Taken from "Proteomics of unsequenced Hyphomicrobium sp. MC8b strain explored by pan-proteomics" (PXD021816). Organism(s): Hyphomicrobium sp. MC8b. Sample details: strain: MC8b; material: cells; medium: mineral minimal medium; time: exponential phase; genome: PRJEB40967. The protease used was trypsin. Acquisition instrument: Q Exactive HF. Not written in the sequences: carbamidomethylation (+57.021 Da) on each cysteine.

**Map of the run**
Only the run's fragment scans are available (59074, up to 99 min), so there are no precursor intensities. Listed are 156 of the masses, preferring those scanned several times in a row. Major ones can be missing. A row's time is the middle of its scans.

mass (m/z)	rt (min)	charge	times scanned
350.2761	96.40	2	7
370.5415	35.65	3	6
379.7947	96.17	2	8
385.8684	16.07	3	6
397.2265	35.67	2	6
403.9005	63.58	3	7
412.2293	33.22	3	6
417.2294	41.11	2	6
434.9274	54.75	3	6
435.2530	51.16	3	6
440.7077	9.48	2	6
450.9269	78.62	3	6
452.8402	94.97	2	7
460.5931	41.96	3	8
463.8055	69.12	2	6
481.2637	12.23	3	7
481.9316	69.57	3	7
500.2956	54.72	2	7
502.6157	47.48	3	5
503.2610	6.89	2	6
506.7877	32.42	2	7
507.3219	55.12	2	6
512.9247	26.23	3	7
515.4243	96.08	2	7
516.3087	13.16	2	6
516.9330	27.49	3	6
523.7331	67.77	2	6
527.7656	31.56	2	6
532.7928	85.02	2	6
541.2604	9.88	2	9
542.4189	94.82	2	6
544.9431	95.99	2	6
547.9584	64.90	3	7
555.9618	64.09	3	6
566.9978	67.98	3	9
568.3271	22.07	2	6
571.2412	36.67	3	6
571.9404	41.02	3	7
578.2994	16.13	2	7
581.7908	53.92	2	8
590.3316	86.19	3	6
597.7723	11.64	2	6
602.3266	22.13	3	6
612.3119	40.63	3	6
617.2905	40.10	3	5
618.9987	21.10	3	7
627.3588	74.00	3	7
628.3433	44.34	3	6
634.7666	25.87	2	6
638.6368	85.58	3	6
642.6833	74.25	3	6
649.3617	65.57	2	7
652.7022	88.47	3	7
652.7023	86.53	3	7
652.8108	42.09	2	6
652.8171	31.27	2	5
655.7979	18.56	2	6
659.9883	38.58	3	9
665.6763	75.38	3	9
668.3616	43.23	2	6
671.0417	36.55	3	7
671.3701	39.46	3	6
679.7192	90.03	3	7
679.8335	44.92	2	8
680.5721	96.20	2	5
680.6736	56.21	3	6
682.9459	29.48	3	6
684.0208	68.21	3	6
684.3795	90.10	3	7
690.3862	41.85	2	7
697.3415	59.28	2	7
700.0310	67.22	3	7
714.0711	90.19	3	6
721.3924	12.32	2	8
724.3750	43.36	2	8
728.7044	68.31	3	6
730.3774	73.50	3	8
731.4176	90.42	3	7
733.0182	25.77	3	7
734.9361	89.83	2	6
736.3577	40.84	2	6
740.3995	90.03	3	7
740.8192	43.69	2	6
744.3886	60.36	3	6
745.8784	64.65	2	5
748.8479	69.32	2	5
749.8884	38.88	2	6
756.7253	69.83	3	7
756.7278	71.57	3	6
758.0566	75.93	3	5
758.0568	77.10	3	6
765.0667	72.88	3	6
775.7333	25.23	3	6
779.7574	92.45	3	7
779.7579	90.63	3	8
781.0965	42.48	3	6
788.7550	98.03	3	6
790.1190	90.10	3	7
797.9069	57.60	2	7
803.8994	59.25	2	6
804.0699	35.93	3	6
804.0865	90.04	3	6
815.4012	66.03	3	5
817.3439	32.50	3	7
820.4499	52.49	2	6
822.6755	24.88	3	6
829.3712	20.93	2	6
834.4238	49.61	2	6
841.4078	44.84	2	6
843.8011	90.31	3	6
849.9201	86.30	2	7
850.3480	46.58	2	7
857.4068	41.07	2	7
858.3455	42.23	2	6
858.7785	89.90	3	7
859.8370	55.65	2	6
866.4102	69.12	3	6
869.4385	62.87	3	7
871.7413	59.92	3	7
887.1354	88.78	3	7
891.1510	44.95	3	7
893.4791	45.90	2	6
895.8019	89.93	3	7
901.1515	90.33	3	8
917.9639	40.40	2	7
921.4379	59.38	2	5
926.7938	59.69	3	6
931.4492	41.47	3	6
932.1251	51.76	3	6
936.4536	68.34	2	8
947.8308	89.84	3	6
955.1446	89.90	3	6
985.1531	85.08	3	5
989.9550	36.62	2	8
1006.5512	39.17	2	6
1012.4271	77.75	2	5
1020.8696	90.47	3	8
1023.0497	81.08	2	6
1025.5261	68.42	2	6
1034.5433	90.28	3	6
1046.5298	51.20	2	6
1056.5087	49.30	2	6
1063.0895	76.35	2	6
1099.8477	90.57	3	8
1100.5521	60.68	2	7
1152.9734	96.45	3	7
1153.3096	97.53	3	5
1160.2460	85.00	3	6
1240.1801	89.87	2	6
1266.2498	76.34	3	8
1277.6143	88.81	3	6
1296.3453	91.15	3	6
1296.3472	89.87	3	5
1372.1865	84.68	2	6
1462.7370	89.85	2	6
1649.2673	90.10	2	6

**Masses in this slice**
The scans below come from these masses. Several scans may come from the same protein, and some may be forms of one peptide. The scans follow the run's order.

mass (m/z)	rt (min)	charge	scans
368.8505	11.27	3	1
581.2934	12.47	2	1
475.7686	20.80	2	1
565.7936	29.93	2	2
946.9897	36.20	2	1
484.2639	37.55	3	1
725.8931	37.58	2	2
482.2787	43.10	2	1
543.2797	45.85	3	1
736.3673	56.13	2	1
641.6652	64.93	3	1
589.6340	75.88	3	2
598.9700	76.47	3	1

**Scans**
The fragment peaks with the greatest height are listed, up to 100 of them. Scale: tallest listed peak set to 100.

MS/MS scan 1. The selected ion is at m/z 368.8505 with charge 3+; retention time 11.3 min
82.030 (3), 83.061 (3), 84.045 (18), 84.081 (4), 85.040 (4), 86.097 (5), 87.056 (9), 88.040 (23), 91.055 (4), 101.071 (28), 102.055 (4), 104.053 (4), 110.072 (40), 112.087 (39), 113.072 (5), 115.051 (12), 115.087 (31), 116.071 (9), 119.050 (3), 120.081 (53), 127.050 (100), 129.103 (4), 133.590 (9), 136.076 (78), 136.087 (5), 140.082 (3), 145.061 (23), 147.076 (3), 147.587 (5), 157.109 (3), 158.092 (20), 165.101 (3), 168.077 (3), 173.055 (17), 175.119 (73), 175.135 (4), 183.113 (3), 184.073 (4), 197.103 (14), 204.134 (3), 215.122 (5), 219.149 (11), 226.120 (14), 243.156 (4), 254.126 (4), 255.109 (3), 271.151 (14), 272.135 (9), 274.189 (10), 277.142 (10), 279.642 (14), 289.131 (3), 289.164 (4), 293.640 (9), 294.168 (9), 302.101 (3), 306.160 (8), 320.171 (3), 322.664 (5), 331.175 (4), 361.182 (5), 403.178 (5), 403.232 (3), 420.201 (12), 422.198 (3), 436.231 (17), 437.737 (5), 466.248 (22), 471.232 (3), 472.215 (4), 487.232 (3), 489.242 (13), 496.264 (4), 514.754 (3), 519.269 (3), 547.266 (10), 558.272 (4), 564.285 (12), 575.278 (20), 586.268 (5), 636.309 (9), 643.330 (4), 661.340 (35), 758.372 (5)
Proposed peptide: HRYEVNMR
Certainty: confident
Marked peaks:
| m/z | ion |
|---|---|
| 175.119 | y1 |
| 306.160 | y2 |
| 420.201 | y3 |
| 519.269 | y4 |
| 294.168 | b2 |
| 147.587 | b2++ |
| 586.268 | b4 |
| 293.640 | b4++ |
| 157.109 | y1-H2O |
| 158.092 | y1-NH3 |
| 289.131 | y2-NH3 |
| 403.178 | y3-NH3 |
| 277.142 | b2-NH3 |
| 84.045 | imm E-H2O |
| 87.056 | imm N |
| 102.055 | imm E |
| 104.053 | imm M |
| 110.072 | imm H |
| 112.087 | imm R-NH3 |
| 136.076 | imm Y |

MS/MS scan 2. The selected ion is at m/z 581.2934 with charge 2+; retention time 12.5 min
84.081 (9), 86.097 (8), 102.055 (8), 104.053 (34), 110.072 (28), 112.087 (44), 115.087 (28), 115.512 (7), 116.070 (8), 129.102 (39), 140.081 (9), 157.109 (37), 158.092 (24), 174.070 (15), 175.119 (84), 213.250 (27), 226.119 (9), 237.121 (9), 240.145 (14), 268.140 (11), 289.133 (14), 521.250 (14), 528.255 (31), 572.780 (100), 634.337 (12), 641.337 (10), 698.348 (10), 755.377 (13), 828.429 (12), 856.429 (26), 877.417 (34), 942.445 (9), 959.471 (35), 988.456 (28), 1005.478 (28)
Proposed peptide: RQGGELGGTMR
Certainty: confident
Marked peaks:
| m/z | ion |
|---|---|
| 175.119 | y1 |
| 521.250 | y5 |
| 634.337 | y6 |
| 877.417 | y9 |
| 1005.478 | y10 |
| 528.255 | b5 |
| 641.337 | b6 |
| 698.348 | b7 |
| 755.377 | b8 |
| 856.429 | b9 |
| 157.109 | y1-H2O |
| 158.092 | y1-NH3 |
| 289.133 | y2-NH3 |
| 988.456 | y10-NH3 |
| 268.140 | b2-NH3 |
| 828.429 | a9 |
| 572.780 | prec-NH3++ |
| 86.097 | imm L/I |
| 102.055 | imm E |
| 104.053 | imm M |
| 112.087 | imm R-NH3 |

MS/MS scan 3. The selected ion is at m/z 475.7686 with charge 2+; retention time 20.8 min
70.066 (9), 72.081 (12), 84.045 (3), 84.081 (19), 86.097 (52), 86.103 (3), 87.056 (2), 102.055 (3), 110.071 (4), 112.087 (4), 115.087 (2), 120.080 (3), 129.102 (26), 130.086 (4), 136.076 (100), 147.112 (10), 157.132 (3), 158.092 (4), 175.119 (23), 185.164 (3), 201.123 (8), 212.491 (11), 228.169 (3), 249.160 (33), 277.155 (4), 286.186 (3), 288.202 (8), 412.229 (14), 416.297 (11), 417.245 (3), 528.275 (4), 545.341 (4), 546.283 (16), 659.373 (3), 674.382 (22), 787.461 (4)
Proposed peptide: YLEEIRK
Certainty: confident
Marked peaks:
| m/z | ion |
|---|---|
| 147.112 | y1 |
| 416.297 | y3 |
| 545.341 | y4 |
| 674.382 | y5 |
| 787.461 | y6 |
| 277.155 | b2 |
| 129.102 | y1-H2O |
| 130.086 | y1-NH3 |
| 286.186 | y2-NH3 |
| 249.160 | a2 |
| 528.275 | EEIR internal |
| 84.045 | imm E-H2O |
| 84.081 | imm K-NH3 |
| 86.097 | imm L/I |
| 102.055 | imm E |
| 112.087 | imm R-NH3 |
| 136.076 | imm Y |

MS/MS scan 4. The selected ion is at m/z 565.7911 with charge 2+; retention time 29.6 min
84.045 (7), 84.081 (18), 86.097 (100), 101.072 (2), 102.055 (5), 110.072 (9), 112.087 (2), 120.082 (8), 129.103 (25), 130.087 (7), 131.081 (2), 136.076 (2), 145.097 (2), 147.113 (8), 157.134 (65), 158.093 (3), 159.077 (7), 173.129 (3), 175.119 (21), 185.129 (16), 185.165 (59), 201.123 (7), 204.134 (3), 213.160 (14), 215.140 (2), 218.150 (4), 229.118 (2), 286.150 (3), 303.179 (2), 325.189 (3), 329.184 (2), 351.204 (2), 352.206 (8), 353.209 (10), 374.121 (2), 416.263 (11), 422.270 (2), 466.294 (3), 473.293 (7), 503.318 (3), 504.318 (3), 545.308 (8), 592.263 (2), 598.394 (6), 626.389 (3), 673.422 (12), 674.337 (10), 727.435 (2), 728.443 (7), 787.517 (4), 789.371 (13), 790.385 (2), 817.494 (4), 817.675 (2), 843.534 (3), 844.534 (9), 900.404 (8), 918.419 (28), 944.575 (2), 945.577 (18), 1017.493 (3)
Proposed peptide: LVEDEELQR
Certainty: confident
Marked peaks:
| m/z | ion |
|---|---|
| 175.119 | y1 |
| 303.179 | y2 |
| 416.263 | y3 |
| 545.308 | y4 |
| 674.337 | y5 |
| 789.371 | y6 |
| 918.419 | y7 |
| 1017.493 | y8 |
| 213.160 | b2 |
| 158.093 | y1-NH3 |
| 286.150 | y2-NH3 |
| 900.404 | y7-H2O |
| 185.165 | a2 |
| 201.123 | VE-CO internal |
| 229.118 | VE internal |
| 374.121 | EDE internal |
| 84.045 | imm E-H2O |
| 86.097 | imm L/I |
| 101.072 | imm Q |
| 102.055 | imm E |
| 112.087 | imm R-NH3 |

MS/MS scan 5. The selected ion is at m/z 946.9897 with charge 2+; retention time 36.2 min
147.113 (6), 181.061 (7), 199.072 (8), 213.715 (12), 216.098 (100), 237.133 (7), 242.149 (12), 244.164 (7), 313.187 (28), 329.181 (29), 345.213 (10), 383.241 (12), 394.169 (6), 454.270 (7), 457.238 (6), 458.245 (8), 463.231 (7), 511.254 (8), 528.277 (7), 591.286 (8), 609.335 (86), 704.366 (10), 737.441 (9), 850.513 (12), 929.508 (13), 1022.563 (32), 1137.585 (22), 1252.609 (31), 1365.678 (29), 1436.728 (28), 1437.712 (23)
Proposed peptide: SQLQALDDGDLKPEHVK
Certainty: confident
Marked peaks:
| m/z | ion |
|---|---|
| 147.113 | y1 |
| 383.241 | y3 |
| 609.335 | y5 |
| 850.513 | y7 |
| 1022.563 | y9 |
| 1137.585 | y10 |
| 1252.609 | y11 |
| 1436.728 | y13 |
| 216.098 | b2 |
| 329.181 | b3 |
| 457.238 | b4 |
| 528.277 | b5 |
| 199.072 | b2-NH3 |
| 511.254 | b5-NH3 |
| 237.133 | HV internal |
| 242.149 | QL internal |
| 313.187 | LQA internal |
| 463.231 | PEHV internal |

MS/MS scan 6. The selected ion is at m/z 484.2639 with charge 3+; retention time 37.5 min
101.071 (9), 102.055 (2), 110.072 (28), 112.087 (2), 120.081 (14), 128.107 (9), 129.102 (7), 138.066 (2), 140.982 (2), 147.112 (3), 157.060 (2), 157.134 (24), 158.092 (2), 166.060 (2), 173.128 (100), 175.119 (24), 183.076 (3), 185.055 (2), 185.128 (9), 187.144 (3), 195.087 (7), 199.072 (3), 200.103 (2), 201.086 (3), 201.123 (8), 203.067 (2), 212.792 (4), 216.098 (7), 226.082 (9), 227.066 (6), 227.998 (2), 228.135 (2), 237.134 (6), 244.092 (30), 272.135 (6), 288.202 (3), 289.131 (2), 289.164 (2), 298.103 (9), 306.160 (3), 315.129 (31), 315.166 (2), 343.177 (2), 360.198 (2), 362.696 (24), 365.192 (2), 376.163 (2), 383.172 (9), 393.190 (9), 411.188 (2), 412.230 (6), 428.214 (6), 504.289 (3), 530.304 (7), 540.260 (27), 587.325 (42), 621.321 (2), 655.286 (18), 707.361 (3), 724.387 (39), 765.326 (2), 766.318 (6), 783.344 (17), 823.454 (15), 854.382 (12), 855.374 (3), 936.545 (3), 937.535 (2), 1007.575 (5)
Proposed peptide: SLNEALVHGGIANR
Certainty: likely
Could also be: SLNEALVHGGLANR (unlikely)
Leucine and isoleucine cannot be told apart here.
Marked peaks (top candidate):
| m/z | ion |
|---|---|
| 175.119 | y1 |
| 289.164 | y2 |
| 360.198 | y3 |
| 530.304 | y5 |
| 587.325 | y6 |
| 724.387 | y7 |
| 362.696 | y7++ |
| 823.454 | y8 |
| 412.230 | y8++ |
| 936.545 | y9 |
| 1007.575 | y10 |
| 504.289 | y10++ |
| 201.123 | b2 |
| 315.166 | b3 |
| 158.092 | y1-NH3 |
| 272.135 | y2-NH3 |
| 707.361 | y7-NH3 |
| 173.128 | a2 |
| 157.134 | AL-CO internal |
| 183.076 | EA-H2O internal |
| 185.128 | AL internal |
| 195.087 | HG internal |
| 201.086 | EA internal |
| 216.098 | NE-CO internal |
| 226.082 | NE-H2O internal |
| 228.135 | LN internal |
| 237.134 | VH internal |
| 244.092 | NE internal |
| 315.129 | NEA internal |
| 365.192 | HGGI internal |
| 428.214 | LNEA internal |
| 102.055 | imm E |
| 110.072 | imm H |
| 112.087 | imm R-NH3 |

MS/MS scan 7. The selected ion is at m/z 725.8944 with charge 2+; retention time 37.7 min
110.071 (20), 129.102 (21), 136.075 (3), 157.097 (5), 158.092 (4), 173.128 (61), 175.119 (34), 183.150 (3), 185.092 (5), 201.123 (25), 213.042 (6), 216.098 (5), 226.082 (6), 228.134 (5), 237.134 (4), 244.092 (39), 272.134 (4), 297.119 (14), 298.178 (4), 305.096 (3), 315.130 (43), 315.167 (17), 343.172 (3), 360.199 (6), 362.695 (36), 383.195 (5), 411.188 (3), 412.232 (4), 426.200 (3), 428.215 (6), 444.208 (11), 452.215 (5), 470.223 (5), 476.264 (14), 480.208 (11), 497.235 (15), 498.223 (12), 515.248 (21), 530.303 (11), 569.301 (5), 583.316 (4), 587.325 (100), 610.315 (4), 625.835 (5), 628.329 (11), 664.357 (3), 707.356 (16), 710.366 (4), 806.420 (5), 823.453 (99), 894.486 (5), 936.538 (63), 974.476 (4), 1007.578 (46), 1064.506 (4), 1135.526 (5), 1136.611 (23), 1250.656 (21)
Proposed peptide: SLNEALVHGGIANR
Certainty: likely
Could also be: SLNEALVHGGLANR (unlikely)
Leucine and isoleucine cannot be told apart here.
Marked peaks (top candidate):
| m/z | ion |
|---|---|
| 175.119 | y1 |
| 360.199 | y3 |
| 530.303 | y5 |
| 587.325 | y6 |
| 362.695 | y7++ |
| 823.453 | y8 |
| 412.232 | y8++ |
| 936.538 | y9 |
| 1007.578 | y10 |
| 1136.611 | y11 |
| 1250.656 | y12 |
| 625.835 | y12++ |
| 201.123 | b2 |
| 315.167 | b3 |
| 444.208 | b4 |
| 515.248 | b5 |
| 628.329 | b6 |
| 158.092 | y1-NH3 |
| 272.134 | y2-NH3 |
| 343.172 | y3-NH3 |
| 707.356 | y7-NH3 |
| 806.420 | y8-NH3 |
| 426.200 | b4-H2O |
| 497.235 | b5-H2O |
| 498.223 | b5-NH3 |
| 610.315 | b6-H2O |
| 710.366 | b7-NH3 |
| 173.128 | a2 |
| 216.098 | NE-CO internal |
| 226.082 | NE-H2O internal |
| 228.134 | LN internal |
| 237.134 | VH internal |
| 244.092 | NE internal |
| 297.119 | NEA-H2O internal |
| 315.130 | NEA internal |
| 428.215 | LNEA internal |
| 110.071 | imm H |

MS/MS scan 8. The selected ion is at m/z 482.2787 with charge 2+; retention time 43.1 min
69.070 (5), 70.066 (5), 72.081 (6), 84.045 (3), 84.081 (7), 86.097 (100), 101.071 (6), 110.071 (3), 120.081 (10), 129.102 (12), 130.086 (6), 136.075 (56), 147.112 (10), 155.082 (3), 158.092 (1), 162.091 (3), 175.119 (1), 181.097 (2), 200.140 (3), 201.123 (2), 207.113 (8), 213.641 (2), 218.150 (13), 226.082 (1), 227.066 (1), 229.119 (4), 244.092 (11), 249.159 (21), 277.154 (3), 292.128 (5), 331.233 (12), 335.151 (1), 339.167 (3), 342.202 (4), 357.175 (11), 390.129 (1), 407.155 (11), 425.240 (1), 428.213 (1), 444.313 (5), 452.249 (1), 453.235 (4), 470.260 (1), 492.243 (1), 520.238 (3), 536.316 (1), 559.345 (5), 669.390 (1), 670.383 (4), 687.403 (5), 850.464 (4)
Proposed peptide: IYQDILAK
Certainty: confident
Marked peaks:
| m/z | ion |
|---|---|
| 147.112 | y1 |
| 218.150 | y2 |
| 331.233 | y3 |
| 444.313 | y4 |
| 559.345 | y5 |
| 687.403 | y6 |
| 850.464 | y7 |
| 277.154 | b2 |
| 520.238 | b4 |
| 129.102 | y1-H2O |
| 130.086 | y1-NH3 |
| 200.140 | y2-H2O |
| 201.123 | y2-NH3 |
| 669.390 | y6-H2O |
| 249.159 | a2 |
| 492.243 | a4 |
| 229.119 | DI internal |
| 244.092 | QD internal |
| 292.128 | YQ internal |
| 342.202 | DIL internal |
| 357.175 | QDI internal |
| 407.155 | YQD internal |
| 470.260 | QDIL internal |
| 84.045 | imm Q-NH3 |
| 84.081 | imm K-NH3 |
| 86.097 | imm L/I |
| 101.071 | imm Q |
| 136.075 | imm Y |

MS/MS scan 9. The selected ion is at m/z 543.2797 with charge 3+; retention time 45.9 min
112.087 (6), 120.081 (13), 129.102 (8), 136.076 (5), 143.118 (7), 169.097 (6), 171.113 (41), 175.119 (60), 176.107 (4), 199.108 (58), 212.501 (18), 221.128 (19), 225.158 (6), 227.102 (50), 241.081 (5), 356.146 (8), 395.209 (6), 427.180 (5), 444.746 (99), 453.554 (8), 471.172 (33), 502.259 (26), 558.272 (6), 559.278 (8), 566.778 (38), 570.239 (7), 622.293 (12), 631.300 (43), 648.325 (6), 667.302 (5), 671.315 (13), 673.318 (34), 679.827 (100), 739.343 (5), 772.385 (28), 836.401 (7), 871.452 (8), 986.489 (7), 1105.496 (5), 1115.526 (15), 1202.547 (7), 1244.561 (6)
Proposed peptide: LGVPEEDVVNMNRR
Certainty: confident
Marked peaks:
| m/z | ion |
|---|---|
| 175.119 | y1 |
| 395.209 | y6++ |
| 444.746 | y7++ |
| 502.259 | y8++ |
| 566.778 | y9++ |
| 631.300 | y10++ |
| 679.827 | y11++ |
| 453.554 | y11+++ |
| 171.113 | b2 |
| 559.278 | y4-NH3 |
| 673.318 | y5-NH3 |
| 772.385 | y6-NH3 |
| 871.452 | y7-NH3 |
| 986.489 | y8-NH3 |
| 1115.526 | y9-NH3 |
| 558.272 | y9-NH3++ |
| 1244.561 | y10-NH3 |
| 622.293 | y10-H2O++ |
| 671.315 | y11-NH3++ |
| 143.118 | a2 |
| 199.108 | PE-CO internal |
| 227.102 | PE internal |
| 356.146 | PEE internal |
| 471.172 | PEED internal |
| 570.239 | PEEDV internal |
| 112.087 | imm R-NH3 |

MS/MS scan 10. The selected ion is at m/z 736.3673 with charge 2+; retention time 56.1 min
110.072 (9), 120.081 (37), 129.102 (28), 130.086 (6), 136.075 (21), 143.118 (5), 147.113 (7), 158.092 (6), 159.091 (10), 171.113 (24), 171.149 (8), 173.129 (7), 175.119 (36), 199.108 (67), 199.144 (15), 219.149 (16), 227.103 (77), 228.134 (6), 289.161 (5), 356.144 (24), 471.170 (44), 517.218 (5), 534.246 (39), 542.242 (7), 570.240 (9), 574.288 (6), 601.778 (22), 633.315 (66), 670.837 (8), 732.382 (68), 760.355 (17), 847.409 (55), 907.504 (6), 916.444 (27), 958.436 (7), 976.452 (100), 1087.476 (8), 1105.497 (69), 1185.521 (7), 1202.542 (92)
Compared with scan 9, this peptide measures about 156.10 Da lighter. The peaks in common include scan 9's b2 and y1. Moved by the same mass, divided by the ion's charge: scan 9's y11++ to 601.778 (y10++ here).
Proposed peptide: LGVPEEDVVNMNR
Certainty: confident
Marked peaks:
| m/z | ion |
|---|---|
| 175.119 | y1 |
| 289.161 | y2 |
| 534.246 | y4 |
| 633.315 | y5 |
| 732.382 | y6 |
| 847.409 | y7 |
| 976.452 | y8 |
| 1105.497 | y9 |
| 1202.542 | y10 |
| 601.778 | y10++ |
| 171.113 | b2 |
| 158.092 | y1-NH3 |
| 517.218 | y4-NH3 |
| 958.436 | y8-H2O |
| 1087.476 | y9-H2O |
| 1185.521 | y10-NH3 |
| 143.118 | a2 |
| 171.149 | VV-CO internal |
| 199.108 | PE-CO internal |
| 199.144 | VV internal |
| 227.103 | PE internal |
| 356.144 | PEE internal |
| 471.170 | PEED internal |
| 570.240 | PEEDV internal |

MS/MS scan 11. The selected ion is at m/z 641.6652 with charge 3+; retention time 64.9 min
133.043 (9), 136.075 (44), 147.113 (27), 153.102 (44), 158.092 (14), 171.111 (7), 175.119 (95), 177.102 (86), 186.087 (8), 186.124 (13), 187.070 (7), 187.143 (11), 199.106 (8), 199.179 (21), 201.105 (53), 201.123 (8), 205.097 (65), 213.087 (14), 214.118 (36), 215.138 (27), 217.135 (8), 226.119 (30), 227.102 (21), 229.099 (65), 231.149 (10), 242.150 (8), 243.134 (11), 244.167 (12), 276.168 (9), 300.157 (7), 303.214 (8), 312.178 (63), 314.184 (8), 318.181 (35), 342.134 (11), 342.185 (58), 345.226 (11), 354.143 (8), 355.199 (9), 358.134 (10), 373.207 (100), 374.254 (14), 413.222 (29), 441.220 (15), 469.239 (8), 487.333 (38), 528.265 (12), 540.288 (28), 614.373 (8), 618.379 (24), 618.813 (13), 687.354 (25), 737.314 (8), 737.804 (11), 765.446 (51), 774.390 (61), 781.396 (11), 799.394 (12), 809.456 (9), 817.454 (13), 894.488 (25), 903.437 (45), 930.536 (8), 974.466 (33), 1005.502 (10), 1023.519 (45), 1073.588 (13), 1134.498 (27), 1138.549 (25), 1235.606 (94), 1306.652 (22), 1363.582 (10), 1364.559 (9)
Proposed peptide: KFPMLAPDEEFMLAKR
Certainty: confident
Marked peaks:
| m/z | ion |
|---|---|
| 175.119 | y1 |
| 303.214 | y2 |
| 374.254 | y3 |
| 487.333 | y4 |
| 244.167 | y4++ |
| 618.379 | y5 |
| 765.446 | y6 |
| 894.488 | y7 |
| 1023.519 | y8 |
| 1138.549 | y9 |
| 1235.606 | y10 |
| 1306.652 | y11 |
| 276.168 | b2 |
| 158.092 | y1-NH3 |
| 1005.502 | y8-H2O |
| 345.226 | a3 |
| 342.185 | PML internal |
| 413.222 | PMLA internal |

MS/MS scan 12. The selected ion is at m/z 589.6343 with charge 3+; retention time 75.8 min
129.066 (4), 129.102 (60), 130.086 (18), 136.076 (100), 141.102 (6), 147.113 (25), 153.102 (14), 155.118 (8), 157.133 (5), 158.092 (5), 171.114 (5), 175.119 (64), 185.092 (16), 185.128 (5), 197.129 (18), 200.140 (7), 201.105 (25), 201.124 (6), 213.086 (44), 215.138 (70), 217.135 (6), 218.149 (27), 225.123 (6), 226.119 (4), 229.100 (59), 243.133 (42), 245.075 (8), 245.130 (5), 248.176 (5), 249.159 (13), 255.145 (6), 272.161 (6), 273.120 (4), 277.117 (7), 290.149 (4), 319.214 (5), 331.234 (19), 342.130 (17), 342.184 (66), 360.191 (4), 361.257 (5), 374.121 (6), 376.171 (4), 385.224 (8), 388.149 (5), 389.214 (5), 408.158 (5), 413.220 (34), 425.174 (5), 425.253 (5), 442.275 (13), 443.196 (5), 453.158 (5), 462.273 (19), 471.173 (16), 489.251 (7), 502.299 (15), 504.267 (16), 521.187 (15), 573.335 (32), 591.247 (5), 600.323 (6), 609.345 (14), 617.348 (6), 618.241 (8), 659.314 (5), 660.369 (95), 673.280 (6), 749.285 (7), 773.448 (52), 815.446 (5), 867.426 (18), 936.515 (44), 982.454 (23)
Relative to scan 11, the neutral mass is about 156.09 Da lighter. Moved by the same mass: that scan's y4 to 331.234 (y3 here), y6 to 609.345 (y5 here), y8 to 867.426 (y7 here), y9 to 982.454 (y8 here).
Proposed peptide: KFPMLAPDEEFMLAK
Certainty: confident
Marked peaks:
| m/z | ion |
|---|---|
| 147.113 | y1 |
| 218.149 | y2 |
| 331.234 | y3 |
| 462.273 | y4 |
| 609.345 | y5 |
| 867.426 | y7 |
| 982.454 | y8 |
| 504.267 | b4 |
| 617.348 | b5 |
| 129.102 | y1-H2O |
| 130.086 | y1-NH3 |
| 200.140 | y2-H2O |
| 201.124 | y2-NH3 |
| 600.323 | b5-NH3 |
| 248.176 | a2 |
Another precursor seems to contribute: ELYLSALVDR (2+, m/z 589.82): y1 175.119, b2 243.133, y3 389.214, y4 502.299, y5 573.335, y6 660.369, y7 773.448, y8 936.515

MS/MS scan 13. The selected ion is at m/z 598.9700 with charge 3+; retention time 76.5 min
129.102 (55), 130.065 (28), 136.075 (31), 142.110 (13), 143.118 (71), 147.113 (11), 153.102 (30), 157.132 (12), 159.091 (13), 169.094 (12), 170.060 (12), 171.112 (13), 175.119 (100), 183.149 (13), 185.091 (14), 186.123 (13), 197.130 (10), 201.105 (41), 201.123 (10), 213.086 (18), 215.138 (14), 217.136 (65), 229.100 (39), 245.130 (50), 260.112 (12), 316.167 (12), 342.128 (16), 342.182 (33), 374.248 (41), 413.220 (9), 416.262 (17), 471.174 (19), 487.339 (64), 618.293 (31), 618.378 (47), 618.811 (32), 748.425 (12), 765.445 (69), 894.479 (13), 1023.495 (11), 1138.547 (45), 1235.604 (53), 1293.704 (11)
Against scan 11, the neutral mass is about 128.09 Da lighter. Recurring here: scan 11's y1, y3, y4, y5, y6, y7, y9 and y10.
Proposed peptide: FPMLAPDEEFMLAKR
Certainty: confident
Marked peaks:
| m/z | ion |
|---|---|
| 175.119 | y1 |
| 374.248 | y3 |
| 487.339 | y4 |
| 618.378 | y5 |
| 765.445 | y6 |
| 894.479 | y7 |
| 1138.547 | y9 |
| 1235.604 | y10 |
| 245.130 | b2 |
| 748.425 | y6-NH3 |
| 217.136 | a2 |
| 185.091 | PD-CO internal |
| 201.105 | PM-CO internal |
| 213.086 | PD internal |
| 229.100 | PM internal |
| 316.167 | MLA internal |
| 342.128 | PDE internal |
| 342.182 | PML internal |
| 413.220 | PMLA internal |
| 471.174 | PDEE internal |

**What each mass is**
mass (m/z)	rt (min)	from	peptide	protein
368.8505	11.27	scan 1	HRYEVNMR	pyrG
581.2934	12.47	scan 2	RQGGELGGTMR	pyrG
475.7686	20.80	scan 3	YLEEIRK	rpoH
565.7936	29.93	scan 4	LVEDEELQR	rpoH
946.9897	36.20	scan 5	SQLQALDDGDLKPEHVK	rpoH
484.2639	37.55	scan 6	SLNEALVHGGIANR (I or L uncertain)	pyrG
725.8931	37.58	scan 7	SLNEALVHGGIANR (I or L uncertain)	pyrG
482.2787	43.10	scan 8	IYQDILAK	pyrG
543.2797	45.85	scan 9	LGVPEEDVVNMNRR	rpoH
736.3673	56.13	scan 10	LGVPEEDVVNMNR	rpoH
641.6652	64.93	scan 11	KFPMLAPDEEFMLAKR	rpoH
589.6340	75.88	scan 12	KFPMLAPDEEFMLAK	rpoH
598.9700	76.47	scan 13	FPMLAPDEEFMLAKR	rpoH

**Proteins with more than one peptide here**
- Scans 1, 2, 6, 7 and 8: 4 peptides of CTP synthase (pyrG, N0B6W3, Hyphomicrobium denitrificans). These scans cover residues 94-101, 307-320, 429-439 and 468-475 of its 542 residues.
- Scans 3, 4, 5, 9, 10, 11, 12 and 13: 8 peptides of RNA polymerase sigma factor RpoH (rpoH, A0A1I7NH13, Hyphomicrobium facile). These scans cover residues 19-40, 144-160, 166-179 and 214-222 of its 301 residues.